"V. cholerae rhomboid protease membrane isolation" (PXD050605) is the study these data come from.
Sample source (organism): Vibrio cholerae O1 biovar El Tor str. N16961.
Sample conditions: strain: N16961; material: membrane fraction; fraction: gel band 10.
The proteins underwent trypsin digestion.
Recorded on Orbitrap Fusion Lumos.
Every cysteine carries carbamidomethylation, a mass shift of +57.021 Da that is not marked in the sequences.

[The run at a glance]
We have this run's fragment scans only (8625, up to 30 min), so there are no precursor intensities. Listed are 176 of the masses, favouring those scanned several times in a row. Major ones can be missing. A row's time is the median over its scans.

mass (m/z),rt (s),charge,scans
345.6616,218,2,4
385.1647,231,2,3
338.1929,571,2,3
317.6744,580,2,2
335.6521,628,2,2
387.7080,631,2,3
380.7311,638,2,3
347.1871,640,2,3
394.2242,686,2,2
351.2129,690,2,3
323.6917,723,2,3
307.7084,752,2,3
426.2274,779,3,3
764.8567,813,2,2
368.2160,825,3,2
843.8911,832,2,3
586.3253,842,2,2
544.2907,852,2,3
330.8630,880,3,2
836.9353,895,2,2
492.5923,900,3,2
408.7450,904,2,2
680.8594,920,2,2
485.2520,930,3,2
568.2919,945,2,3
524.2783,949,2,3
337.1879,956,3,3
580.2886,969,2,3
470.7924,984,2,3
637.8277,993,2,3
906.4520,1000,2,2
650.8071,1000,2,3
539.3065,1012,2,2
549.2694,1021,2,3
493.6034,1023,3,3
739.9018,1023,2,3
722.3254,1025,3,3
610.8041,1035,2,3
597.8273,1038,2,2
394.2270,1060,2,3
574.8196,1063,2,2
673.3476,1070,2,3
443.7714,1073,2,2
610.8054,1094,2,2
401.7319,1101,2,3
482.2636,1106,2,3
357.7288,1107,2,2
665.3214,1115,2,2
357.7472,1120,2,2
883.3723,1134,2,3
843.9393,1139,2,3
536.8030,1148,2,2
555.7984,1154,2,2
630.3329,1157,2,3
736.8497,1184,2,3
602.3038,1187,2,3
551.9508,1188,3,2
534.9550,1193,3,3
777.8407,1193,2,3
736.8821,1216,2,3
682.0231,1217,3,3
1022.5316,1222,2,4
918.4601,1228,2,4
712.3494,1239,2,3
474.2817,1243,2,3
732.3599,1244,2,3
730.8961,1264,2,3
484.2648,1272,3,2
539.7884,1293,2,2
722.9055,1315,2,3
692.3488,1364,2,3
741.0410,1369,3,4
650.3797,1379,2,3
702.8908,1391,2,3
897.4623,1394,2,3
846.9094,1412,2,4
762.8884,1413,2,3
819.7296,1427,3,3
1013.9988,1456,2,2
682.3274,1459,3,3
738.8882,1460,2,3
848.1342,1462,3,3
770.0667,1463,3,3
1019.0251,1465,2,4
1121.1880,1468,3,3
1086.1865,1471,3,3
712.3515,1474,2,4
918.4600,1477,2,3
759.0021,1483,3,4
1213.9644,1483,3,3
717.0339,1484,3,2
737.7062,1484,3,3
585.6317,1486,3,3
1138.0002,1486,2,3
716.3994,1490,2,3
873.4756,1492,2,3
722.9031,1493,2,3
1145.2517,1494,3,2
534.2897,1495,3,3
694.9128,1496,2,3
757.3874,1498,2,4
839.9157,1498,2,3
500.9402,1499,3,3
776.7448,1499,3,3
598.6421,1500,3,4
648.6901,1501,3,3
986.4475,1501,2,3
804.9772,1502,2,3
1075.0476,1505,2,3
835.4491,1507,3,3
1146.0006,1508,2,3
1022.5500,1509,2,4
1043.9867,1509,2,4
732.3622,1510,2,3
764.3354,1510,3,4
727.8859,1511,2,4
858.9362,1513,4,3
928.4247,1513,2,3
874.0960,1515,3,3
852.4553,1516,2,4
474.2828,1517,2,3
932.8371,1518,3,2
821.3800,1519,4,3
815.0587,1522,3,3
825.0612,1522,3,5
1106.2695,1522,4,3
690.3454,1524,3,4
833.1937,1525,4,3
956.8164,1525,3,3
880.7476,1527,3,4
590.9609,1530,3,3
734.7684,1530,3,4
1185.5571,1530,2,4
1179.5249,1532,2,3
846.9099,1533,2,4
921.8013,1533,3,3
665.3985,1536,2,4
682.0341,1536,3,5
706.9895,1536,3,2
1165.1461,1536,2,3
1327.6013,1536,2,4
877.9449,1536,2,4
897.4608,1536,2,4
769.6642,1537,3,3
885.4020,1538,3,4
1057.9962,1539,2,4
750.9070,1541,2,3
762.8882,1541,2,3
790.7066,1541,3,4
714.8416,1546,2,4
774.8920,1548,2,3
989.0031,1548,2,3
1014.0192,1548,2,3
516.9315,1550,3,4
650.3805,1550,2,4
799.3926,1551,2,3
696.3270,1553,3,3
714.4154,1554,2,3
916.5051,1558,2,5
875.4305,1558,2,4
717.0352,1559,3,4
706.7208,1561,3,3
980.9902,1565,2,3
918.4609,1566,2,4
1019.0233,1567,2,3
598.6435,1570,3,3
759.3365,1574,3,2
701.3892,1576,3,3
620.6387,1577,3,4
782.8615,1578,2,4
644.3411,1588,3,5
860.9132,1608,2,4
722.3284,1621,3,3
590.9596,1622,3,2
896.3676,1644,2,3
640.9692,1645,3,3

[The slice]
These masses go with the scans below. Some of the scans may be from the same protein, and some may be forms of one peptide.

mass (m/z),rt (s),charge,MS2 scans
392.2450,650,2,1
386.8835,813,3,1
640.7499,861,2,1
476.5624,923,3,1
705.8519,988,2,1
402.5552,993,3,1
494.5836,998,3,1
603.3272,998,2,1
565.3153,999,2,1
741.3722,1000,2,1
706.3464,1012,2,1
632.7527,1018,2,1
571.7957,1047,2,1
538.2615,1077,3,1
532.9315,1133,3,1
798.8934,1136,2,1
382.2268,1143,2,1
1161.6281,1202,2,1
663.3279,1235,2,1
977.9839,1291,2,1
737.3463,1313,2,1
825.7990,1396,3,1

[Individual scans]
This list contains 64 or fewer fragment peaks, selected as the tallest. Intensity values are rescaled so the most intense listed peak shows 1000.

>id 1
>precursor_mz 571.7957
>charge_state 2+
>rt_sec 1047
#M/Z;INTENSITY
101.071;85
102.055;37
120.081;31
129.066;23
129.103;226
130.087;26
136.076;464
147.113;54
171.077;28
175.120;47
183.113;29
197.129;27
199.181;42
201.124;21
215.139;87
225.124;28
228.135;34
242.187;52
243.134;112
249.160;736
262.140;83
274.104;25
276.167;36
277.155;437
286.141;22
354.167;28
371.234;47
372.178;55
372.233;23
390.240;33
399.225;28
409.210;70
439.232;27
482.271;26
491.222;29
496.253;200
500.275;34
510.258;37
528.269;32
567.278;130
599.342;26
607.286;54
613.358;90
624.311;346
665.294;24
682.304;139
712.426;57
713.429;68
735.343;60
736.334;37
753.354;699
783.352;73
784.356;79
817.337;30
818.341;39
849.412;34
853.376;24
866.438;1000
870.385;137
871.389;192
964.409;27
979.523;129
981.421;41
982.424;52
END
Best hit: YLIEQGYTR
Match probability: 0.50
Also possible: YLLEQGYTR (confidence 0.50)
These differ only by I and L, which have the same mass.
Protein: Phage shock protein E (VC_A0100, Q9KN65)
Assigned peaks (top candidate):
- immonium Q, 101.071
- immonium E, 102.055
- immonium Y, 136.076
- y1, 175.120
- int(IE-CO), 215.139
- int(IE-H2O), 225.124
- int(IE), 243.134
- a2, 249.160
- y2, 276.167
- b2, 277.155
- b3-H2O, 372.233
- b3, 390.240
- y3, 439.232
- y4, 496.253
- y5-NH3, 607.286
- y5, 624.311
- y6-H2O, 735.343
- y6-NH3, 736.334
- y6, 753.354
- b7-H2O, 849.412
- y7, 866.438
- y8, 979.523
Probable second peptide in the scan: LKELEVQSTDGTFDK (3+, m/z 570.62): y1 147.113, b2 242.187, y2 262.140, y3 409.210, y4 510.258, y5 567.278, b5 613.358, y6 682.304, b6 712.426, y7 783.352, y8 870.385

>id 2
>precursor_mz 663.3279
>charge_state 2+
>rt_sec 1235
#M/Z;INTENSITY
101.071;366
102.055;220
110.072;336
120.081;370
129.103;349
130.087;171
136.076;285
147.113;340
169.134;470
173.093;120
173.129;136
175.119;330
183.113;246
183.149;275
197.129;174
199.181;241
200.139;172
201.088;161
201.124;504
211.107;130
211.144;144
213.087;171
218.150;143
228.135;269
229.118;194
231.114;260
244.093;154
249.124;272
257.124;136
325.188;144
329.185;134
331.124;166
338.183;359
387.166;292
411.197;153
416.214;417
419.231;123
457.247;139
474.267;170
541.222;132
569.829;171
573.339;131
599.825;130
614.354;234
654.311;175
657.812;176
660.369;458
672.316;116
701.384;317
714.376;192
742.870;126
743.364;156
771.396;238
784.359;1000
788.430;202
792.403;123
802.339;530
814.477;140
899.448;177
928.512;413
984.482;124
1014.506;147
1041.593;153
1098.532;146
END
Best hit: LNNSIPSFDYR
Match probability: 0.99
Protein: diguanylate cyclase (VC_A0074, Q9KN91)
Assigned peaks:
- immonium F, 120.081
- immonium Y, 136.076
- y1, 175.119
- a2, 200.139
- b2-NH3, 211.107
- b2, 228.135
- y2, 338.183
- b4-H2O, 411.197
- y6, 784.359
- y8, 984.482
- y9, 1098.532

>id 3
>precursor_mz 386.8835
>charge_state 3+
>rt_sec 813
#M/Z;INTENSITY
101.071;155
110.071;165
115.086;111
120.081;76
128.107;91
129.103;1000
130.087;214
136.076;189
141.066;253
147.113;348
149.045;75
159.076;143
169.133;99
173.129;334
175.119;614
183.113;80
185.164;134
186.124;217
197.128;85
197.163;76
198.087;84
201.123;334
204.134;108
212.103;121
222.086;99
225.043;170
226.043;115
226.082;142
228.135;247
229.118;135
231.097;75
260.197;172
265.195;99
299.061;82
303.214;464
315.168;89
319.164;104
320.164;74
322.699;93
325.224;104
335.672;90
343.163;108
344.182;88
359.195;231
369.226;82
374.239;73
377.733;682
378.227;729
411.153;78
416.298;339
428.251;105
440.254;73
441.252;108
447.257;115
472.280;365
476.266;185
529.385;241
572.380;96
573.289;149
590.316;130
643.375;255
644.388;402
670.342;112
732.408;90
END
Best hit: KTELPNSELK
Match probability: 0.99
Protein: Sco1-related protein (VC_A0038, Q9KNC7)
Assigned peaks:
- y1-H2O, 129.103
- y1-NH3, 130.087
- y1, 147.113
- y2, 260.197
- y6-NH3^2, 335.672
- y6^2, 344.182
- b3, 359.195
- b4, 472.280
- y4, 476.266
- y5-NH3, 573.289
- y5, 590.316
- y6-NH3, 670.342

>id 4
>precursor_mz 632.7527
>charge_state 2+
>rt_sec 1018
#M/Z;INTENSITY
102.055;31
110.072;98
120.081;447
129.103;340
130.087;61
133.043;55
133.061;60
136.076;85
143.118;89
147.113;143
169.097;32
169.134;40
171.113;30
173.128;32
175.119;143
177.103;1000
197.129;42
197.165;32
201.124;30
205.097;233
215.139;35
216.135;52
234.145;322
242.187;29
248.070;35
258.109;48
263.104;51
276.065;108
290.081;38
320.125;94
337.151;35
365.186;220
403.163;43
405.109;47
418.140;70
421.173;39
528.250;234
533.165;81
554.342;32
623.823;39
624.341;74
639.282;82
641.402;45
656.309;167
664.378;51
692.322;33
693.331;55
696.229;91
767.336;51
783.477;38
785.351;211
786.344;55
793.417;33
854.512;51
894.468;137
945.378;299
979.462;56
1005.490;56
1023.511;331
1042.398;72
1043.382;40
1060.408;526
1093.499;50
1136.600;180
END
Best hit: GFDCEQYMSK
Match probability: 0.99
Protein: 3-oxoacyl-[acyl-carrier-protein] synthase 2 (fabF, Q9KQH9)
Assigned peaks:
- immonium E, 102.055
- immonium F, 120.081
- y1-H2O, 129.103
- y1-NH3, 130.087
- immonium C(cam), 133.043
- immonium Y, 136.076
- y1, 147.113
- a2, 177.103
- b2, 205.097
- y2-H2O, 216.135
- y2, 234.145
- int(DC-CO), 248.070
- int(EQ), 258.109
- int(FD), 263.104
- int(DC), 276.065
- int(CE), 290.081
- b3, 320.125
- y3, 365.186
- int(EQY-H2O), 403.163
- int(DCE), 405.109
- int(CEQ), 418.140
- int(EQY), 421.173
- y4, 528.250
- int(DCEQ), 533.165
- y5-NH3, 639.282
- y5, 656.309
- y6-H2O, 767.336
- y6, 785.351
- y7, 945.378
- y8-H2O, 1042.398
- y8-NH3, 1043.382
- y8, 1060.408

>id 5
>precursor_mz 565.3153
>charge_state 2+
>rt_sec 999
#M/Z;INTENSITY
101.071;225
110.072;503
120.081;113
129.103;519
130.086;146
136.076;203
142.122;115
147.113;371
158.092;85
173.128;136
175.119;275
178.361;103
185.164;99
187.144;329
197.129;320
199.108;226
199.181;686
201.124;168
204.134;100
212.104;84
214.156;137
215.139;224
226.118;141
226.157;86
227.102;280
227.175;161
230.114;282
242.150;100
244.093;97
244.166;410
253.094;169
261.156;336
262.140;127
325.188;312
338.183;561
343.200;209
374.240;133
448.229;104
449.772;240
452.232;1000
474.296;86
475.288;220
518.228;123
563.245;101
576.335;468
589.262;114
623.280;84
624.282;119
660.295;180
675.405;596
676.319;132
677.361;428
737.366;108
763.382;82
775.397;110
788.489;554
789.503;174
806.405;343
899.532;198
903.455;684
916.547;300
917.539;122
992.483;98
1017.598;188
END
Best hit: LLPEYQAAPK
Match probability: 0.99
Protein: Protein HflK (hflK, Q9KV09)
Assigned peaks:
- immonium Q, 101.071
- y1-H2O, 129.103
- y1-NH3, 130.086
- immonium Y, 136.076
- y1, 147.113
- a2, 199.181
- y2-H2O, 226.157
- b2, 227.175
- y2, 244.166
- y8^2, 452.232
- int(PEYQ), 518.228
- int(PEYQA), 589.262
- int(PEYQAA), 660.295
- y6, 677.361
- y7, 806.405
- y8, 903.455

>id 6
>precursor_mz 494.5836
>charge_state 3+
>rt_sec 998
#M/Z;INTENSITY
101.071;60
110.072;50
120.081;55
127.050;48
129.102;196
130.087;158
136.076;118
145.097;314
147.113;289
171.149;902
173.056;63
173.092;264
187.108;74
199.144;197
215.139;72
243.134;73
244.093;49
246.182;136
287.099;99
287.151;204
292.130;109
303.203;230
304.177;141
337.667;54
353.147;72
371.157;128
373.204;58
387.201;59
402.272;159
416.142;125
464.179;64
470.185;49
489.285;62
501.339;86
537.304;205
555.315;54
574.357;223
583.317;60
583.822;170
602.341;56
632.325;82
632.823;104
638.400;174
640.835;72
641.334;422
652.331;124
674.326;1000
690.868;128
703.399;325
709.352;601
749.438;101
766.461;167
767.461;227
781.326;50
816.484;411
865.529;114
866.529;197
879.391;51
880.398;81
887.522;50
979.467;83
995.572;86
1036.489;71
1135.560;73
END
Best hit: FRPGTDVGDYQVK
Match probability: 0.99
Protein: Translation initiation factor IF-3 (infC, O68844)
Assigned peaks:
- immonium Q, 101.071
- immonium F, 120.081
- y1-H2O, 129.102
- y1-NH3, 130.087
- immonium Y, 136.076
- y1, 147.113
- y2, 246.182
- b2-NH3, 287.151
- b2, 304.177
- b6^2, 337.667
- int(PGTD), 371.157
- b7^2, 387.201
- int(GDYQ), 464.179
- y4, 537.304
- y5, 652.331
- b6, 674.326
- y6, 709.352
Probable second peptide in the scan: VVDGNEVQHVVGVK (3+, m/z 493.60): b2 199.144, y3 303.203, y4 402.272, y5 501.339, y6 638.400, y7 766.461, y8 865.529

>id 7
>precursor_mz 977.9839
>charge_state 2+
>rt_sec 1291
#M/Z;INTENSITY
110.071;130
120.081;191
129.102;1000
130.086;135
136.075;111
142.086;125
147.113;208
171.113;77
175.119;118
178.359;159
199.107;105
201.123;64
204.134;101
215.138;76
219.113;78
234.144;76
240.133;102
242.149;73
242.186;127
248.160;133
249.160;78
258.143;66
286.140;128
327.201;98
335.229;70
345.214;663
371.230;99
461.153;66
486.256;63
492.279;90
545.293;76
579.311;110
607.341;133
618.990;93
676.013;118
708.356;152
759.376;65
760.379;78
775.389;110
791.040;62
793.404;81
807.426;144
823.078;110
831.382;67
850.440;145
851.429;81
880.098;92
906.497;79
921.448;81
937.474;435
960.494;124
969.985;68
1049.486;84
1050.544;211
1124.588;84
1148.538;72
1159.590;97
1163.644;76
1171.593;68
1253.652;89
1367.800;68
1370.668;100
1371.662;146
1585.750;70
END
Best hit: LKEDTDEFAVVESFPTK
Match probability: 0.99
Protein: Translation initiation factor IF-3 (infC, O68844)
Assigned peaks:
- immonium F, 120.081
- y1-H2O, 129.102
- y1-NH3, 130.086
- y1, 147.113
- b2, 242.186
- y2, 248.160
- y3-H2O, 327.201
- y3, 345.214
- b3, 371.230
- int(EDTD), 461.153
- b4, 486.256
- y4, 492.279
- y5, 579.311
- y6, 708.356
- y7, 807.426
- b7, 831.382
- y8, 906.497
- y16^2, 921.448
- y9-NH3, 960.494
- b9, 1049.486
- y10, 1124.588
- b10, 1148.538
- y11, 1253.652

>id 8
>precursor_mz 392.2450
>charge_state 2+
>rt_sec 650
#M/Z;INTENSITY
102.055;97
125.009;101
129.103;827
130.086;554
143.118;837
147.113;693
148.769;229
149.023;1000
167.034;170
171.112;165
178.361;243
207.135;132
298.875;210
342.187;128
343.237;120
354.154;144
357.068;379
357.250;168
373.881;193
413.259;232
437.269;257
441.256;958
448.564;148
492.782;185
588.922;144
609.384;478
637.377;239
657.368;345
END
Best hit: RGQVPVK
Match probability: 0.40
Also possible: other (confidence 0.60)
Protein: Translation initiation factor IF-3 (infC, O68844), if the peptide is right
Assigned peaks:
- y1-H2O, 129.103
- y1-NH3, 130.086
- y1, 147.113
- b3, 342.187
- y3, 343.237
- a4, 413.259
- b4, 441.256
- a6, 609.384
- b6, 637.377

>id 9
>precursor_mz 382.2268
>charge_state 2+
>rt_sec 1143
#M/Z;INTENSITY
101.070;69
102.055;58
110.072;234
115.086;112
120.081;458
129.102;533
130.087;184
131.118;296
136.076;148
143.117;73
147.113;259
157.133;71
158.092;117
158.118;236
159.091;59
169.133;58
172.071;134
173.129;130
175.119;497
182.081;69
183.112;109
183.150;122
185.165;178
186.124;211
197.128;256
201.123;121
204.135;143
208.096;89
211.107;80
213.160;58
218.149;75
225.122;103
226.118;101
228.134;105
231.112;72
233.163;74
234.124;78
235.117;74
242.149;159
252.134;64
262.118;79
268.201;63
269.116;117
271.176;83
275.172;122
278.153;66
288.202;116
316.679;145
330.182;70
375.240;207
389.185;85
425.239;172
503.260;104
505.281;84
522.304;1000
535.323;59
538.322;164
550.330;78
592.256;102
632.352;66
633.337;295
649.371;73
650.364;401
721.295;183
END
Best hit: LGGKFGGK
Match probability: 0.60
Also possible: other (confidence 0.40)
Protein: Protein HflK (hflK, Q9KV09), if the peptide is right
Assigned peaks:
- immonium F, 120.081
- y1-H2O, 129.102
- y1-NH3, 130.087
- a2, 143.117
- y1, 147.113
- y2-H2O, 186.124
- y2, 204.135
- b3, 228.134
- y7-NH3, 633.337
- y7, 650.364

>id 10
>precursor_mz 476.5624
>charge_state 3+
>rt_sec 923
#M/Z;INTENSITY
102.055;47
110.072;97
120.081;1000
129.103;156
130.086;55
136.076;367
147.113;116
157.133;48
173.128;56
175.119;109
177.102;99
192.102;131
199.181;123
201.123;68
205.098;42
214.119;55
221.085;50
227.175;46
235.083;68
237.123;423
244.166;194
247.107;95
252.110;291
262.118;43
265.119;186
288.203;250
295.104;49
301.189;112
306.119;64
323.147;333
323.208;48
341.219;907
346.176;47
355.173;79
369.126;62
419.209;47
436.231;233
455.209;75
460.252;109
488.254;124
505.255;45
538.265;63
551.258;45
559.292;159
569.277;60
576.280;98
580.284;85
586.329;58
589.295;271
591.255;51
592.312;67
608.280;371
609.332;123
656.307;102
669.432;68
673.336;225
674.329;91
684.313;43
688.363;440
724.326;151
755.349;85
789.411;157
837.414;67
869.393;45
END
Best hit: NHALN(deam)GFNAM(ox)PPK
Match probability: 0.99
Protein: Cytochrome c5 (VC_0168, Q9KVH8)
Assigned peaks:
- immonium H, 110.072
- immonium F, 120.081
- y1-H2O, 129.103
- y1-NH3, 130.086
- y1, 147.113
- int(GF-CO), 177.102
- int(GF), 205.098
- b2-NH3, 235.083
- y2, 244.166
- b2, 252.110
- int(FN), 262.118
- b3-NH3, 306.119
- b3, 323.147
- y3-H2O, 323.208
- y3, 341.219
- b4-NH3, 419.209
- b4, 436.231
- y4, 488.254
- b5, 551.258
- y5, 559.292
- a6, 580.284
- b6-NH3, 591.255
- b6, 608.280
- y6-CH4SO, 609.332
- y6-NH3, 656.307
- y6, 673.336
- b7, 755.349
- b8, 869.393

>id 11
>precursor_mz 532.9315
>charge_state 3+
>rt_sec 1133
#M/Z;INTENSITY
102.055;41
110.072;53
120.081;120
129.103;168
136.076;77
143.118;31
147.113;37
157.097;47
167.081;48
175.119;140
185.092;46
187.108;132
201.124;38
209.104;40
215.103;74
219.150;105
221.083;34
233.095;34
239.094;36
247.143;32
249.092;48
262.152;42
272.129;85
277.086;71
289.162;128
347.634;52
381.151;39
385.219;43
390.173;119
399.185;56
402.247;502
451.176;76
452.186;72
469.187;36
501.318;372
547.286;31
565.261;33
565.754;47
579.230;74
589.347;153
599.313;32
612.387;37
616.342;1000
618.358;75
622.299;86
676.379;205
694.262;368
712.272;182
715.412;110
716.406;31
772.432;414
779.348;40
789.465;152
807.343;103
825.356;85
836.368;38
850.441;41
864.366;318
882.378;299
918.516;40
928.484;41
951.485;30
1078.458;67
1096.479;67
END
Best hit: EMAHQDIGVDVLNR
Match probability: 0.99
Protein: Translation initiation factor IF-3 (infC, O68844)
Assigned peaks:
- a1, 102.055
- immonium H, 110.072
- int(GV-CO), 129.103
- int(GV), 157.097
- y1, 175.119
- int(VD-CO), 187.108
- int(AH), 209.104
- int(VD), 215.103
- a2, 233.095
- y2, 289.162
- b6-H2O^2, 347.634
- int(HQD), 381.151
- y3-NH3, 385.219
- y3, 402.247
- b4-H2O, 451.176
- int(AHQD), 452.186
- b4, 469.187
- y4, 501.318
- b5-H2O, 579.230
- y5-NH3, 599.313
- y5, 616.342
- b6-H2O, 694.262
- b6, 712.272
- y6, 715.412
- y7, 772.432
- b7-H2O, 807.343
- b7, 825.356
- b8-H2O, 864.366
- b8, 882.378
- b10-H2O, 1078.458
- b10, 1096.479

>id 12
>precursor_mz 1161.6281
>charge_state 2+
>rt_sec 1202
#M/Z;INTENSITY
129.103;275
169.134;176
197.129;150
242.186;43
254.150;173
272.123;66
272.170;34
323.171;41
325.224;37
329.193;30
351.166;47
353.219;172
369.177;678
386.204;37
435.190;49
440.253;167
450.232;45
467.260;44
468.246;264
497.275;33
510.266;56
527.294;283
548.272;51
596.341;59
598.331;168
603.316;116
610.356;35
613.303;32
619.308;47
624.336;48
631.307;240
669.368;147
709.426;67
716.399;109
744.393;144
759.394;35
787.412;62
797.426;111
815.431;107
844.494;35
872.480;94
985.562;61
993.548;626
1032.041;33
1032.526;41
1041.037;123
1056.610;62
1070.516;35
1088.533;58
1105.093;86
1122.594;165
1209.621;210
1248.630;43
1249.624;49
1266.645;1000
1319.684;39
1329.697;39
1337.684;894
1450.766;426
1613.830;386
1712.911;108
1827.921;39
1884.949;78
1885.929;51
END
Best hit: IKPVGDVYLAGSEPVQAAPTGPR
Match probability: 0.99
Protein: Cytochrome c5 (VC_0168, Q9KVH8)
Assigned peaks:
- int(PV-CO), 169.134
- int(PV), 197.129
- b2, 242.186
- int(PVG), 254.150
- int(VGD), 272.123
- y2, 272.170
- int(KPV), 325.224
- y3, 329.193
- int(PVGD), 369.177
- int(GDVY), 435.190
- int(PVQAA), 467.260
- int(PVGDV), 468.246
- y5-NH3, 510.266
- y5, 527.294
- y6, 598.331
- b6, 610.356
- int(PVGDVY), 631.307
- y7, 669.368
- b7, 709.426
- y8, 797.426
- a8, 844.494
- b8, 872.480
- b9, 985.562
- y10, 993.548
- y21-H2O^2, 1032.041
- y21-NH3^2, 1032.526
- y21^2, 1041.037
- b10, 1056.610
- y22^2, 1105.093
- y11, 1122.594
- y12, 1209.621
- y13-H2O, 1248.630
- y13-NH3, 1249.624
- y13, 1266.645
- b13, 1329.697
- y14, 1337.684
- y15, 1450.766
- y16, 1613.830
- y17, 1712.911
- y18, 1827.921
- y19, 1884.949

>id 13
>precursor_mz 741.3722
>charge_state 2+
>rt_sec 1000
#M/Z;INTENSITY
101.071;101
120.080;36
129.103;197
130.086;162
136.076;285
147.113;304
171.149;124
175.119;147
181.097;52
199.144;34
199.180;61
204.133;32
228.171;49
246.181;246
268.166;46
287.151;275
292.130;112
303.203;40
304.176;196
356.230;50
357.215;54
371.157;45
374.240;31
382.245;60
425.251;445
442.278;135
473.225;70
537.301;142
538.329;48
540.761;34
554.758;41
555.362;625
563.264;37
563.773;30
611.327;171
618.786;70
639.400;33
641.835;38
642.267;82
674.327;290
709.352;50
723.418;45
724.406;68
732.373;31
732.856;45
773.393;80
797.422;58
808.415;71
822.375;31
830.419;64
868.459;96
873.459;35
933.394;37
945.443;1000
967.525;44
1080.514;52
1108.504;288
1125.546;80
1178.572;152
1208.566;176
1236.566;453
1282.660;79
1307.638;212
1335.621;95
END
Same neutral mass as scan 6, in a different charge state and at about the same time. Recurring here: scan 6's b2, b6, y1, y2, y4 and y6.
Best hit: FRPGTDVGDYQVK
Match probability: 0.99
Protein: Translation initiation factor IF-3 (infC, O68844)
Assigned peaks:
- immonium Q, 101.071
- immonium F, 120.080
- y1-H2O, 129.103
- y1-NH3, 130.086
- immonium Y, 136.076
- y1, 147.113
- y2-H2O, 228.171
- y2, 246.181
- b2-NH3, 287.151
- int(YQ), 292.130
- b2, 304.176
- y3-H2O, 356.230
- y3-NH3, 357.215
- int(PGTD), 371.157
- y3, 374.240
- b9^2, 473.225
- y4, 537.301
- b10^2, 554.758
- b11^2, 618.786
- b6, 674.327
- y6, 709.352
- precursor-H2O^2, 732.373
- precursor-NH3^2, 732.856
- b7, 773.393
- y7, 808.415
- b8, 830.419
- b9, 945.443
- a10, 1080.514
- b10, 1108.504
- y11, 1178.572
- a11, 1208.566
- b11, 1236.566
- a12, 1307.638
- b12, 1335.621

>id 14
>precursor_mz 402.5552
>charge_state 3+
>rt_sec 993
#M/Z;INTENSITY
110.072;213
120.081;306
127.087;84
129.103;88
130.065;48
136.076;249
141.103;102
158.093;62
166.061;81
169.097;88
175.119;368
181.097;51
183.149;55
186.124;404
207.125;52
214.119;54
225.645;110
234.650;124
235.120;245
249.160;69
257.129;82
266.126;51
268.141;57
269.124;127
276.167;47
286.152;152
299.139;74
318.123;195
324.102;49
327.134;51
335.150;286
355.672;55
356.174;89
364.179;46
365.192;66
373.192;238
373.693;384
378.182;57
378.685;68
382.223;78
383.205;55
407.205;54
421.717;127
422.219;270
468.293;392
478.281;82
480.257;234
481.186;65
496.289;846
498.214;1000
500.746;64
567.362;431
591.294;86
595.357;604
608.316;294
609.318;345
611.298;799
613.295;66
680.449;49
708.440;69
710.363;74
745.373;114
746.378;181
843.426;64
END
Best hit: ERPIVLYCR
Match probability: 0.99
Protein: Phage shock protein E (VC_A0100, Q9KN65)
Assigned peaks:
- immonium Y, 136.076
- y1-NH3, 158.093
- y1, 175.119
- b2-H2O, 268.141
- b2-NH3, 269.124
- b2, 286.152
- y2-NH3, 318.123
- int(YC), 324.102
- y2, 335.150
- b3-H2O, 365.192
- b3, 383.205
- a4, 468.293
- b4-H2O, 478.281
- y3-NH3, 481.186
- b4, 496.289
- y3, 498.214
- a5, 567.362
- b5, 595.357
- y4, 611.298
- a6, 680.449
- b6, 708.440
- y5, 710.363

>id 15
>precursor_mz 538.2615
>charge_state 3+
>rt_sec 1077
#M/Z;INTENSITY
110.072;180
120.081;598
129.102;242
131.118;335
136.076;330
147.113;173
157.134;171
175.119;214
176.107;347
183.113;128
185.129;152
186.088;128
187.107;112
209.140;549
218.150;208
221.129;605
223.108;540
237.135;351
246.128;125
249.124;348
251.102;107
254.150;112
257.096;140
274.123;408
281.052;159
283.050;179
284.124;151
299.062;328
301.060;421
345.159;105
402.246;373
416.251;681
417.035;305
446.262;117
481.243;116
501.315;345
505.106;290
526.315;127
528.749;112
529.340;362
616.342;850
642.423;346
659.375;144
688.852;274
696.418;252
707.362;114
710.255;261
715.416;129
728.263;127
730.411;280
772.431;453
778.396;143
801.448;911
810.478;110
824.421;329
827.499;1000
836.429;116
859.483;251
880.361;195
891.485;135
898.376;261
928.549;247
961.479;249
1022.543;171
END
Relative to scan 11, this peptide measures about 15.99 Da heavier. Recurring here: that scan's y1, y3, y4, y5, y6 and y7. Moved by the same mass: scan 11's b6 to 728.263, b8 to 898.376.
Best hit: EM(ox)AHQDIGVDVLNR
Match probability: 0.99
Protein: Translation initiation factor IF-3 (infC, O68844)
Assigned peaks:
- immonium H, 110.072
- y1, 175.119
- b3-CH4SO, 284.124
- y3, 402.246
- y4, 501.315
- y5, 616.342
- b6-H2O, 710.255
- y6, 715.416
- b6, 728.263
- y7, 772.431
- b8-H2O, 880.361
- b8, 898.376

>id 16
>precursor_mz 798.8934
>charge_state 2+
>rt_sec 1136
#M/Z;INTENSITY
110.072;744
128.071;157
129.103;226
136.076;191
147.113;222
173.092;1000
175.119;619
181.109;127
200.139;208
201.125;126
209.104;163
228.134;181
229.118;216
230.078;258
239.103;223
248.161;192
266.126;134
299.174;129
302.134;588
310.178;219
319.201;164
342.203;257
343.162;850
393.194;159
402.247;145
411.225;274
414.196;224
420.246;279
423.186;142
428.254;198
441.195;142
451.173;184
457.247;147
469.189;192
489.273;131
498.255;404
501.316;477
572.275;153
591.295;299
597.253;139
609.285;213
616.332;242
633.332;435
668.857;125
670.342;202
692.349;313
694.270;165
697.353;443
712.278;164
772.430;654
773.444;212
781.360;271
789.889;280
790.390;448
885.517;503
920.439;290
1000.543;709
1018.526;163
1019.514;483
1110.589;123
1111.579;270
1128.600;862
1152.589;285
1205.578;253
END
Same neutral mass as scan 11, at another charge and at about the same time. Shared peaks include scan 11's b4, b6, y1, y3, y4, y5 and y7.
Best hit: EMAHQDIGVDVLNR
Match probability: 0.99
Protein: Translation initiation factor IF-3 (infC, O68844)
Assigned peaks:
- immonium H, 110.072
- y1, 175.119
- y3, 402.247
- int(QDIG), 414.196
- a4, 441.195
- b4-H2O, 451.173
- b4, 469.189
- y4, 501.316
- b5, 597.253
- y5, 616.332
- y11^2, 633.332
- y12^2, 668.857
- b6-H2O, 694.270
- b6, 712.278
- y7, 772.430
- precursor-H2O^2, 789.889
- precursor-NH3^2, 790.390
- y8, 885.517
- y9, 1000.543
- y10-H2O, 1110.589
- y10-NH3, 1111.579
- y10, 1128.600

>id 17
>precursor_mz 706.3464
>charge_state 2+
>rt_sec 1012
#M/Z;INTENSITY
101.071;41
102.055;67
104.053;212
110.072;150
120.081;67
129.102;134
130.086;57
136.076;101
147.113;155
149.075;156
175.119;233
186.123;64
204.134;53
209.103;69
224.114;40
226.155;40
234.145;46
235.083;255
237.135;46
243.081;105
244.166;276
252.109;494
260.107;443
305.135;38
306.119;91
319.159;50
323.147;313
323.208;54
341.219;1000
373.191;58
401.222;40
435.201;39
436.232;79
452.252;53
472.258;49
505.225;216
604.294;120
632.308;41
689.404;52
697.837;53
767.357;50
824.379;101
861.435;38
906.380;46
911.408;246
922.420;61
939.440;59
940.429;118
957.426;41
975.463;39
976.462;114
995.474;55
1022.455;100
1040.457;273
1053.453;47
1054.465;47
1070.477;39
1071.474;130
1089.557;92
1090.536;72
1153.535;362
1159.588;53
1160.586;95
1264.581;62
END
Against scan 10, the neutral mass is about 15.99 Da lighter. Recurring here: scan 10's b2, b3, b4, y1, y2 and y3. Moved by the same mass: scan 10's y4 to 472.258.
Best hit: NHALN(deam)GFNAMPPK
Match probability: 0.95
Protein: Cytochrome c5 (VC_0168, Q9KVH8)
Assigned peaks:
- immonium M, 104.053
- immonium H, 110.072
- immonium F, 120.081
- y1-H2O, 129.102
- y1-NH3, 130.086
- y1, 147.113
- int(HA), 209.103
- a2, 224.114
- y2-H2O, 226.155
- b2-NH3, 235.083
- y2, 244.166
- b2, 252.109
- b3-H2O, 305.135
- b3-NH3, 306.119
- b3, 323.147
- y3-H2O, 323.208
- y3, 341.219
- b8^2, 435.201
- b4, 436.232
- y4, 472.258
- precursor-NH3^2, 697.837
- y8, 861.435
- b9-H2O, 922.420
- b9, 940.429
- y9, 976.462
- b10-H2O, 1053.453
- b10, 1071.474
- y10, 1089.557
- y11, 1160.586

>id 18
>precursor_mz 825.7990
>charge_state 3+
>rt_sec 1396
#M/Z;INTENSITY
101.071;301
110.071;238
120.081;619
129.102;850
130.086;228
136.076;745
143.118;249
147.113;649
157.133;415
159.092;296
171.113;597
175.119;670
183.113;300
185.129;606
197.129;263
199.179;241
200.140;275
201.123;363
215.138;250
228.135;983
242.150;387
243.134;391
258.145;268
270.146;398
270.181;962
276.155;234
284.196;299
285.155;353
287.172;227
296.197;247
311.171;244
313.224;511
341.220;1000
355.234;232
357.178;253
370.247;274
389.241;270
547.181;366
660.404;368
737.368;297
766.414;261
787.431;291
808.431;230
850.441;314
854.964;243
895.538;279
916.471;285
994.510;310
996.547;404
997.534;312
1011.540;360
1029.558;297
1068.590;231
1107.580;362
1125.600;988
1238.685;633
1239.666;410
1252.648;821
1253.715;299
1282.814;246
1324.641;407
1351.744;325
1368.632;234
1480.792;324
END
Best hit: IGVAIGSGIGGLELIETGHQALIEK
Match probability: 0.99
Protein: 3-oxoacyl-[acyl-carrier-protein] synthase 2 (fabF, Q9KQH9)
Assigned peaks:
- immonium Q, 101.071
- immonium H, 110.071
- y1-H2O, 129.102
- y1-NH3, 130.086
- a2, 143.118
- y1, 147.113
- b2, 171.113
- int(GVA), 228.135
- int(AIG), 242.150
- y2-H2O, 258.145
- b3, 270.181
- y2, 276.155
- int(VAI), 284.196
- int(GIGG), 285.155
- a4, 313.224
- b4, 341.220
- int(GGLE), 357.178
- y3, 389.241
- y9, 996.547
- y20^2, 1011.540
- y10-H2O, 1107.580
- y10, 1125.600
- y11, 1238.685
- y12, 1351.744
- y13, 1480.792

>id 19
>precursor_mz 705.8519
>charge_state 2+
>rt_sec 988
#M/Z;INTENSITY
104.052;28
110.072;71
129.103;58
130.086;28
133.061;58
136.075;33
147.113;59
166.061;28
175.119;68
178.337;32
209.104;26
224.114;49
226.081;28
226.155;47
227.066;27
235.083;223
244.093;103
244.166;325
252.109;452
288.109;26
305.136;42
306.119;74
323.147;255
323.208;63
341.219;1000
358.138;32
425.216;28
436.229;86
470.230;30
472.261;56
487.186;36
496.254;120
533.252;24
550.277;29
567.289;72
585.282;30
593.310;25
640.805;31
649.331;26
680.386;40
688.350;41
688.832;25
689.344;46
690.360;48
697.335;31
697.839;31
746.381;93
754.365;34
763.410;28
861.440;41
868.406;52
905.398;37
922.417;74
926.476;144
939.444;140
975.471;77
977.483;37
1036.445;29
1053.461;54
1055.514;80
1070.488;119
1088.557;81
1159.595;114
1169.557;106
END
Compared with scan 17, the neutral mass is about 0.99 Da lighter. The peaks in common include scan 17's b2, b3, b4, y1, y2, y3 and y4. Shifted by that mass: scan 17's b9 to 939.444, b10 to 1070.488, y9 to 975.471, y10 to 1088.557, y11 to 1159.595.
Best hit: NHALNGFNAMPPK
Match probability: 0.99
Protein: Cytochrome c5 (VC_0168, Q9KVH8)
Assigned peaks:
- immonium M, 104.052
- immonium H, 110.072
- y1-H2O, 129.103
- y1-NH3, 130.086
- y1, 147.113
- int(HA), 209.104
- a2, 224.114
- y2-H2O, 226.155
- b2-NH3, 235.083
- y2, 244.166
- b2, 252.109
- b3-H2O, 305.136
- b3-NH3, 306.119
- b3, 323.147
- y3-H2O, 323.208
- y3, 341.219
- b4, 436.229
- b9^2, 470.230
- y4, 472.261
- b5-NH3, 533.252
- b5, 550.277
- precursor-NH3^2, 697.335
- precursor-NH3^2 M+1, 697.839
- b7, 754.365
- b8, 868.406
- b9-NH3, 922.417
- b9, 939.444
- y9, 975.471
- b10-NH3, 1053.461
- b10, 1070.488
- y10, 1088.557
- y11, 1159.595

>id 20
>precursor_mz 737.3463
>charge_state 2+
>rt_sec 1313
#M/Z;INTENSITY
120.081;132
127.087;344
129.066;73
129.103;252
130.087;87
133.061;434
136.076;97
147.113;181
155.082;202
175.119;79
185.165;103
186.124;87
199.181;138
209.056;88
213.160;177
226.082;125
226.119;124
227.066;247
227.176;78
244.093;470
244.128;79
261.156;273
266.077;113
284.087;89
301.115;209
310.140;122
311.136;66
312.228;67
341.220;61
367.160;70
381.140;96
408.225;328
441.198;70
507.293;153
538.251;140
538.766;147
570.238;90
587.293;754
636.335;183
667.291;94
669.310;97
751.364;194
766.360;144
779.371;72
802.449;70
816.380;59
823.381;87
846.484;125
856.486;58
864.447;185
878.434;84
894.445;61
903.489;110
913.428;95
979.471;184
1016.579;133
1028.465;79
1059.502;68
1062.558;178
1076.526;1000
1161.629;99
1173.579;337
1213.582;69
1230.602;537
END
Best hit: DQGPPDLDEVFNK
Match probability: 0.99
Protein: Protein HflK (hflK, Q9KV09)
Assigned peaks:
- immonium F, 120.081
- int(GP-CO), 127.087
- y1-H2O, 129.103
- y1-NH3, 130.087
- y1, 147.113
- int(GP), 155.082
- b2-H2O, 226.082
- b2-NH3, 227.066
- b2, 244.093
- y2-NH3, 244.128
- y2, 261.156
- b3-NH3, 284.087
- b3, 301.115
- int(PPD), 310.140
- int(GPPD), 367.160
- b4-NH3, 381.140
- y3, 408.225
- int(PDLD), 441.198
- y4, 507.293
- int(PPDLD), 538.251
- y9^2, 538.766
- int(PDLDE), 570.238
- y10^2, 587.293
- y5, 636.335
- int(PPDLDE), 667.291
- int(PDLDEV), 669.310
- y6, 751.364
- y7, 864.447
- y8, 979.471
- y9-NH3, 1059.502
- y9, 1076.526
- y10, 1173.579
- y11-NH3, 1213.582
- y11, 1230.602

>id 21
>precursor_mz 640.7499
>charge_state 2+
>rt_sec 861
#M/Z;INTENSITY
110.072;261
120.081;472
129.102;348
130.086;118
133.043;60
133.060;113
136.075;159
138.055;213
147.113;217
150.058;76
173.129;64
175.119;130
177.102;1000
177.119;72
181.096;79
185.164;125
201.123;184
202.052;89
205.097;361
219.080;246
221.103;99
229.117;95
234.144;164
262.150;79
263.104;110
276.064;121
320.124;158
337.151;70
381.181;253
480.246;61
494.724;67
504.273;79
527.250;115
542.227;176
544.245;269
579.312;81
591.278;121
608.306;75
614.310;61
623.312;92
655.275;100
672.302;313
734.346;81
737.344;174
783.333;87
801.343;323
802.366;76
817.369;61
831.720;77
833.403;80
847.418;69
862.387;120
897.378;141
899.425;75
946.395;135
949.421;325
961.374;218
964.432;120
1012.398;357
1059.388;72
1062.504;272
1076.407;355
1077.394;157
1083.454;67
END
Against scan 4, this peptide measures about 15.99 Da heavier. Recurring here: that scan's b2, b3, y1 and y2. Moved by the same mass: that scan's y3 to 381.181, y4 to 544.245, y5 to 672.302, y6 to 801.343, y7 to 961.374.
Best hit: GFDCEQYM(ox)SK
Match probability: 0.99
Protein: 3-oxoacyl-[acyl-carrier-protein] synthase 2 (fabF, Q9KQH9)
Assigned peaks:
- immonium F, 120.081
- y1-H2O, 129.102
- y1-NH3, 130.086
- immonium C(cam), 133.043
- immonium Y, 136.075
- y1, 147.113
- a2, 177.102
- b2, 205.097
- y2, 234.144
- int(FD), 263.104
- int(DC), 276.064
- b3, 320.124
- y3, 381.181
- y4-CH4SO, 480.246
- y4, 544.245
- y5-CH4SO, 608.306
- y5-NH3, 655.275
- y5, 672.302
- y6-CH4SO, 737.344
- y6-H2O, 783.333
- y6, 801.343
- y7-CH4SO, 897.378
- y7, 961.374
- y8-CH4SO, 1012.398
- y8, 1076.407

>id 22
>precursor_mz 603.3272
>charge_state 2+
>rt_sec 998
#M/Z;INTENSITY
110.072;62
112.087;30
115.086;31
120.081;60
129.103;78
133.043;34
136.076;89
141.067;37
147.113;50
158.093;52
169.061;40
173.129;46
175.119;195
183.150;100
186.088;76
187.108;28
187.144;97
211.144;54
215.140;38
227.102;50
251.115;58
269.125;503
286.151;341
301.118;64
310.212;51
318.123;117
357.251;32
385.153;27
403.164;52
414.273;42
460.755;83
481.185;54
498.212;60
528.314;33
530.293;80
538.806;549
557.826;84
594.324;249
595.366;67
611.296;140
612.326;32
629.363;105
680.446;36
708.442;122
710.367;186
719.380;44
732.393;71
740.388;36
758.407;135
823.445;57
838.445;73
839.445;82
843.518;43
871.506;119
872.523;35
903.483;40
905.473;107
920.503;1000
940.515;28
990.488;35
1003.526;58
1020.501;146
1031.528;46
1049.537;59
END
The same neutral mass as scan 14, in a different charge state and at about the same time. Recurring here: scan 14's b2, b5, b6, y1, y3, y4 and y5.
Best hit: ERPIVLYCR
Match probability: 0.99
Protein: Phage shock protein E (VC_A0100, Q9KN65)
Assigned peaks:
- immonium R-NH3, 112.087
- immonium C(cam), 133.043
- immonium Y, 136.076
- y1-NH3, 158.093
- y1, 175.119
- int(PI-CO), 183.150
- int(PI), 211.144
- b2-NH3, 269.125
- b2, 286.151
- int(PIV), 310.212
- y2-NH3, 318.123
- y7^2, 460.755
- y3-NH3, 481.185
- y3, 498.212
- y8-NH3^2, 530.293
- y8^2, 538.806
- precursor-H2O^2, 594.324
- b5, 595.366
- y4, 611.296
- a6, 680.446
- b6, 708.442
- y5, 710.367
- y6, 823.445
- b7, 871.506
- y7-NH3, 903.483
- y7, 920.503
- b8, 1031.528

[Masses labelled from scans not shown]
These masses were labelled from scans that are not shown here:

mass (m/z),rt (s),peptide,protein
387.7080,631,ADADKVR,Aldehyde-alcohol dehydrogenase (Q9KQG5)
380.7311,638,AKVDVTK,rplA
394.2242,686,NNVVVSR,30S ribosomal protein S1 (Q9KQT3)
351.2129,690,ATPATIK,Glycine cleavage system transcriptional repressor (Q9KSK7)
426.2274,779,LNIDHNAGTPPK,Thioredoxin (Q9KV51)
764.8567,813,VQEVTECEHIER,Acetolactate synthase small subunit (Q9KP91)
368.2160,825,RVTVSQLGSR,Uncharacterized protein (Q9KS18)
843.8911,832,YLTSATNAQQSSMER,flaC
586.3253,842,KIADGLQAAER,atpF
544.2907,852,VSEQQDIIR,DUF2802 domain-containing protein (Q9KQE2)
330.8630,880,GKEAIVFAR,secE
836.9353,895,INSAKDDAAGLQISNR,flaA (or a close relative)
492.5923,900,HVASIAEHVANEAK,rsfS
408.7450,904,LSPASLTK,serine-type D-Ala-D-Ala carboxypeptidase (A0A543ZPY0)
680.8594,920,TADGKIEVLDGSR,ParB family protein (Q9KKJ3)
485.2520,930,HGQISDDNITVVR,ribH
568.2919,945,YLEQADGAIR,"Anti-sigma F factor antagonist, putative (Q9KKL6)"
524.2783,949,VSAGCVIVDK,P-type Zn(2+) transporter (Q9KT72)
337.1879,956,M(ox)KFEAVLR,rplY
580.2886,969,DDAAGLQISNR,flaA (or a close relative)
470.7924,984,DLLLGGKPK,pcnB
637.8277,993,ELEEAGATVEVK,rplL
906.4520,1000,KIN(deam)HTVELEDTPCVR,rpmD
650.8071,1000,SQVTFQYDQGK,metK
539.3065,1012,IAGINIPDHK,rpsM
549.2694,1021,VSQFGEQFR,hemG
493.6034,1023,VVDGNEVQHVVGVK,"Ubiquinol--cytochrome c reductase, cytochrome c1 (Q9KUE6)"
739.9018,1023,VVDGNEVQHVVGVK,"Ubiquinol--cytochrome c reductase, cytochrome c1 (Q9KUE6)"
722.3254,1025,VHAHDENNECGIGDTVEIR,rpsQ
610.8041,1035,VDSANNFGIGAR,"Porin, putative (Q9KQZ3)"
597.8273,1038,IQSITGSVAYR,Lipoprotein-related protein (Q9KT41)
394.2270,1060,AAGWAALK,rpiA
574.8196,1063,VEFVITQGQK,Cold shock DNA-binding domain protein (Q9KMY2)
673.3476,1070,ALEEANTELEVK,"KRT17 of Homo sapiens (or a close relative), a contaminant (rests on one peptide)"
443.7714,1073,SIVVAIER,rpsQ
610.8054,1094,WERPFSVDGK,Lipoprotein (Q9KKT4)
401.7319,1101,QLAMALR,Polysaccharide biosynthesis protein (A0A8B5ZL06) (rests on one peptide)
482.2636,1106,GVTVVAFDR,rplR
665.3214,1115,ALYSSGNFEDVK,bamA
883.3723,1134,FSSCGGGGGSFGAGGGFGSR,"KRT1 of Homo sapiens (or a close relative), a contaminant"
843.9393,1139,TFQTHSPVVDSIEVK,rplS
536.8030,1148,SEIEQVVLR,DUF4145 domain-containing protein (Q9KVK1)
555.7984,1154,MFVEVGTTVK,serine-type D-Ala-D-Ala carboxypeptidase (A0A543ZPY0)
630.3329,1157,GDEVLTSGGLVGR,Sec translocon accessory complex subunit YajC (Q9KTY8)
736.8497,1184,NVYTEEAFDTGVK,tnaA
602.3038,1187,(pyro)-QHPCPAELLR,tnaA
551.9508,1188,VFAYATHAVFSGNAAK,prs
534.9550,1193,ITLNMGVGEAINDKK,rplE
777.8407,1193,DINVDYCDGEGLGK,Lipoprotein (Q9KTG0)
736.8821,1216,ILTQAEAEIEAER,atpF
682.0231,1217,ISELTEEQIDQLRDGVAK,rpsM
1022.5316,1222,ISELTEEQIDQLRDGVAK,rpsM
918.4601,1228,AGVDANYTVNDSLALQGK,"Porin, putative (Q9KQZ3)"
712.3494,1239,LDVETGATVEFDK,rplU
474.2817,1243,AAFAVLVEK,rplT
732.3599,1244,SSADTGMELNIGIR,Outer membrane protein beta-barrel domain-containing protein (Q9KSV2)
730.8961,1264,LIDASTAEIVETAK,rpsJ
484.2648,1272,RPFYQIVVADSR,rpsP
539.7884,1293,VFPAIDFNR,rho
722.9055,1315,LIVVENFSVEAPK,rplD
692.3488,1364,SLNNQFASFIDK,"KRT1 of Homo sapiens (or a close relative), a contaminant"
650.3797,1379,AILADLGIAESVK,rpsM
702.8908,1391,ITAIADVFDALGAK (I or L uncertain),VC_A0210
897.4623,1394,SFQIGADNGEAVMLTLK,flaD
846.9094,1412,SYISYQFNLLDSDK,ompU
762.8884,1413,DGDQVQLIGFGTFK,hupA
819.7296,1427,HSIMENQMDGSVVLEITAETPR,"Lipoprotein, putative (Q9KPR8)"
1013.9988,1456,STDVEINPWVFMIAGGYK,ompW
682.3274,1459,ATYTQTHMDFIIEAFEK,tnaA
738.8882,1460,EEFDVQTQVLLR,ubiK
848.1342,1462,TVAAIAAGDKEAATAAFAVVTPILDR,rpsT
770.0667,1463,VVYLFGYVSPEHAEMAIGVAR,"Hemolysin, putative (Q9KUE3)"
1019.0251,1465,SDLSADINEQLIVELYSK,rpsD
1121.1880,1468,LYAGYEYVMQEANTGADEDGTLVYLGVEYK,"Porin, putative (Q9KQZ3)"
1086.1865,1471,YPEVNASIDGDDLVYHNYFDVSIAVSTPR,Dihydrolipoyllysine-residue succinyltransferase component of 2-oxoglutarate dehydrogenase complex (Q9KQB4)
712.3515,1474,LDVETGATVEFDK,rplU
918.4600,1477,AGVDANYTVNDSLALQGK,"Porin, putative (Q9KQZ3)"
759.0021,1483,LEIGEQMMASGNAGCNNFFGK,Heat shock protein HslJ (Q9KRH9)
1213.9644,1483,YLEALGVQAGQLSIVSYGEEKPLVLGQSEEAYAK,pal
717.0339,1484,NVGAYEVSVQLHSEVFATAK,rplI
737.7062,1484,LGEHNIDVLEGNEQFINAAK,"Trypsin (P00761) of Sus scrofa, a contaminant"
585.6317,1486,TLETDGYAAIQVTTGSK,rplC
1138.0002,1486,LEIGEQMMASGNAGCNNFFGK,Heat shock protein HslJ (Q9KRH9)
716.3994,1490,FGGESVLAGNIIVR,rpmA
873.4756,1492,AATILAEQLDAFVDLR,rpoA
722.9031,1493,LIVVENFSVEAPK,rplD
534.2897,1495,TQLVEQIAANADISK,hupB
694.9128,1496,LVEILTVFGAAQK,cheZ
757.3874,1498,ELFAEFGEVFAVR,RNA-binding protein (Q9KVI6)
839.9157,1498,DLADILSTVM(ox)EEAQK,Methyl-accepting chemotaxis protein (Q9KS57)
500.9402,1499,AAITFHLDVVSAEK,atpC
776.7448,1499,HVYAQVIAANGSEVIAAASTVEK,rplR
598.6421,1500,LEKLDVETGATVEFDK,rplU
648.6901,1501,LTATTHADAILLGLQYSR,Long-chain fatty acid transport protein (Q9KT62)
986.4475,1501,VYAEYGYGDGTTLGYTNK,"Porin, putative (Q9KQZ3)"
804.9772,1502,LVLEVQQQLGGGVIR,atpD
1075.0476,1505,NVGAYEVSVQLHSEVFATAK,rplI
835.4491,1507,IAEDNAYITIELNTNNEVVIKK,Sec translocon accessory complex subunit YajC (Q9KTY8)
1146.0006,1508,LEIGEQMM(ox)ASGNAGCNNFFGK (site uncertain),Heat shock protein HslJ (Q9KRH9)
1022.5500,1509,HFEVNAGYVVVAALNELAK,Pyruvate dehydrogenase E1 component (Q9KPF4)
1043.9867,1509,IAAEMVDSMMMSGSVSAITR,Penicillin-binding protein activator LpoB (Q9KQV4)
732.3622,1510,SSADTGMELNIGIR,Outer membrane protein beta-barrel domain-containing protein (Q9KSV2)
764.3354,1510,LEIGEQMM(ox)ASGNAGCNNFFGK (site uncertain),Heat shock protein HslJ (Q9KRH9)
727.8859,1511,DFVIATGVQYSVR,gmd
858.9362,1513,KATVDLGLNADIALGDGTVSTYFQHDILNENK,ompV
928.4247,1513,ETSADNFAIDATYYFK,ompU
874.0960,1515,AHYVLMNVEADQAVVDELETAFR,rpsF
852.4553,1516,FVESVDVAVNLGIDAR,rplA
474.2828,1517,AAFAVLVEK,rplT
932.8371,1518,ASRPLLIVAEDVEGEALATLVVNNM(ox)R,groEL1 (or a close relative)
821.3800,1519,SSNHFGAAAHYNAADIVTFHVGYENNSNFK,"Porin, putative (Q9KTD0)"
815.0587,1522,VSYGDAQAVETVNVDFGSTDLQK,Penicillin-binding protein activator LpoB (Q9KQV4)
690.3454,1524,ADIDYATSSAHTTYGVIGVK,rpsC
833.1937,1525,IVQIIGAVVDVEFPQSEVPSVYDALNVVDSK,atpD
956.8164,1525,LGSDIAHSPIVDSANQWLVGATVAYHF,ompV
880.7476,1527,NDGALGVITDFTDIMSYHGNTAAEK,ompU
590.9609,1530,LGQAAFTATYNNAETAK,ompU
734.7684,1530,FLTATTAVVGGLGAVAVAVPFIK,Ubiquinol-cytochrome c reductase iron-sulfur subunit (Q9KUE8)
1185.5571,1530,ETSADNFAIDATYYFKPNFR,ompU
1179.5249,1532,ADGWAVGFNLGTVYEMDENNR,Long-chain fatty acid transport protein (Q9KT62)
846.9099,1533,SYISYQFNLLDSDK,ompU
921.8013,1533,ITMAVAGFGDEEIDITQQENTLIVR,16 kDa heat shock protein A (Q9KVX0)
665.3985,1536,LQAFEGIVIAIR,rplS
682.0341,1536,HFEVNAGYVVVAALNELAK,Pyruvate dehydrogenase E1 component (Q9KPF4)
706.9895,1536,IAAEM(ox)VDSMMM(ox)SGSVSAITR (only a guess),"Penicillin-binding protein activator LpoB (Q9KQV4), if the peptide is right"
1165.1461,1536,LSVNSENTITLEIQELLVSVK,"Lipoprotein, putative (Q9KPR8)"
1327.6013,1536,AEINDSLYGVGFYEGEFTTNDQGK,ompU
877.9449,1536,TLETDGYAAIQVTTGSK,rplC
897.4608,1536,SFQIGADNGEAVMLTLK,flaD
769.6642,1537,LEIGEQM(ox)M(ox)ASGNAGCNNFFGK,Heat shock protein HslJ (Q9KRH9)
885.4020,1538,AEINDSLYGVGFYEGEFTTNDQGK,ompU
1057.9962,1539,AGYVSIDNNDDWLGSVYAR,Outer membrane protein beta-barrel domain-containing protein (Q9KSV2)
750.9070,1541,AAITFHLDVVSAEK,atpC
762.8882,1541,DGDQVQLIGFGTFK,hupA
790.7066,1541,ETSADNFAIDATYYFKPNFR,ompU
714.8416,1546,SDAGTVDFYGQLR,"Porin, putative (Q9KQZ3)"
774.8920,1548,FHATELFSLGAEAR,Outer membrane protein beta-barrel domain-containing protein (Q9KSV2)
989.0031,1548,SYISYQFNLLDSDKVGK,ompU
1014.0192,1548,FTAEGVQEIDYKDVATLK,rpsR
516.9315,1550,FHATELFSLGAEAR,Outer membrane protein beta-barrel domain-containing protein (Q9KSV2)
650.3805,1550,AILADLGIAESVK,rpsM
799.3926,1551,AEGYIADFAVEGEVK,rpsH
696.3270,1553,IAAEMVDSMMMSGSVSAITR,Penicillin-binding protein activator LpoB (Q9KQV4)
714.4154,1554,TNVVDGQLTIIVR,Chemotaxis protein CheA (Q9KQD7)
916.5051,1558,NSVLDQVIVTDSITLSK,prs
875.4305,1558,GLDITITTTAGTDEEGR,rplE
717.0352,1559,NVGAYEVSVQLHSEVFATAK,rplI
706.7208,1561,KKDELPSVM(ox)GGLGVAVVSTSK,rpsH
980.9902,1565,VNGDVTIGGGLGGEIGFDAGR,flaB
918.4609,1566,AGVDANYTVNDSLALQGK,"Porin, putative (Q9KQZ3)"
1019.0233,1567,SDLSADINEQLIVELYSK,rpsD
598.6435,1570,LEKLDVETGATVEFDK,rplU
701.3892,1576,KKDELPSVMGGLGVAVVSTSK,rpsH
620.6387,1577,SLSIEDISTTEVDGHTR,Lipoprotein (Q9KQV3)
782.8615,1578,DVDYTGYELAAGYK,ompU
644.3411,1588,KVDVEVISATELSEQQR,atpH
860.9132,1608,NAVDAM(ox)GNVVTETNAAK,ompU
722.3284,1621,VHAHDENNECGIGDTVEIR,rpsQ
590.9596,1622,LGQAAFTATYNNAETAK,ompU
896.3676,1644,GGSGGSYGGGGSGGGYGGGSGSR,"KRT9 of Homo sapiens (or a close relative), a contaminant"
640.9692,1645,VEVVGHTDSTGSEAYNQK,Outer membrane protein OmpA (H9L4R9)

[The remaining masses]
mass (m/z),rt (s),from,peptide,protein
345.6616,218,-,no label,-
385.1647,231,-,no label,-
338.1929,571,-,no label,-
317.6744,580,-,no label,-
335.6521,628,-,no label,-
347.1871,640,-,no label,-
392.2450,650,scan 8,RGQVPVK (only a guess),"infC, if the peptide is right"
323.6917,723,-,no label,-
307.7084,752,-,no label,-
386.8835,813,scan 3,KTELPNSELK,Sco1-related protein (Q9KNC7)
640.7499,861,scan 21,GFDCEQYM(ox)SK,fabF
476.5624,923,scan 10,NHALN(deam)GFNAM(ox)PPK,Cytochrome c5 (Q9KVH8)
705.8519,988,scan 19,NHALNGFNAMPPK,Cytochrome c5 (Q9KVH8)
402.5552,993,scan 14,ERPIVLYCR,Phage shock protein E (Q9KN65)
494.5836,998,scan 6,FRPGTDVGDYQVK,infC
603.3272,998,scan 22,ERPIVLYCR,Phage shock protein E (Q9KN65)
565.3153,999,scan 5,LLPEYQAAPK,hflK
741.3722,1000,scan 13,FRPGTDVGDYQVK,infC
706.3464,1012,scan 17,NHALN(deam)GFNAMPPK,Cytochrome c5 (Q9KVH8)
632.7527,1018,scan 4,GFDCEQYMSK,fabF
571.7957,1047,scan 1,YLIEQGYTR (I or L uncertain),Phage shock protein E (Q9KN65)
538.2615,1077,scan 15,EM(ox)AHQDIGVDVLNR,infC
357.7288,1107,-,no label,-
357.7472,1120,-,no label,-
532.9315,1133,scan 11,EMAHQDIGVDVLNR,infC
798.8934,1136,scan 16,EMAHQDIGVDVLNR,infC
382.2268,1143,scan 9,LGGKFGGK (uncertain),"hflK, if the peptide is right"
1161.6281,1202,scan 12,IKPVGDVYLAGSEPVQAAPTGPR,Cytochrome c5 (Q9KVH8)
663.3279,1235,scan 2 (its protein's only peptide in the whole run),LNNSIPSFDYR,diguanylate cyclase (Q9KN91) (rests on one peptide)
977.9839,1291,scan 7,LKEDTDEFAVVESFPTK,infC
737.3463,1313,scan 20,DQGPPDLDEVFNK,hflK
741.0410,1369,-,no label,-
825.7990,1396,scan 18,IGVAIGSGIGGLELIETGHQALIEK,fabF
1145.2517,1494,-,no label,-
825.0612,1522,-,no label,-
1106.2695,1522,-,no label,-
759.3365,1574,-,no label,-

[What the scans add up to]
- Scans 1, 14 and 22: 2 peptides of Phage shock protein E (VC_A0100, Q9KN65). These scans cover residues 80-88 and 99-107 of its 123 residues.
- Scans 4, 18 and 21: 2 peptides of 3-oxoacyl-[acyl-carrier-protein] synthase 2 (fabF, Q9KQH9). These scans cover residues 56-65 and 101-125 of its 414 residues.
- Scans 5 and 20: 2 peptides of Protein HflK (hflK, Q9KV09). These scans cover residues 32-44 and 301-310 of its 395 residues. Scan 9 may belong here too.
- Scans 6, 7, 11, 13, 15 and 16: 3 peptides of Translation initiation factor IF-3 (infC, O68844). These scans cover residues 102-114 and 138-168 of its 183 residues. Scan 8 may belong here too.
- Scans 10, 12, 17 and 19: 2 peptides of Cytochrome c5 (VC_0168, Q9KVH8). These scans cover residues 36-58 and 101-113 of its 135 residues.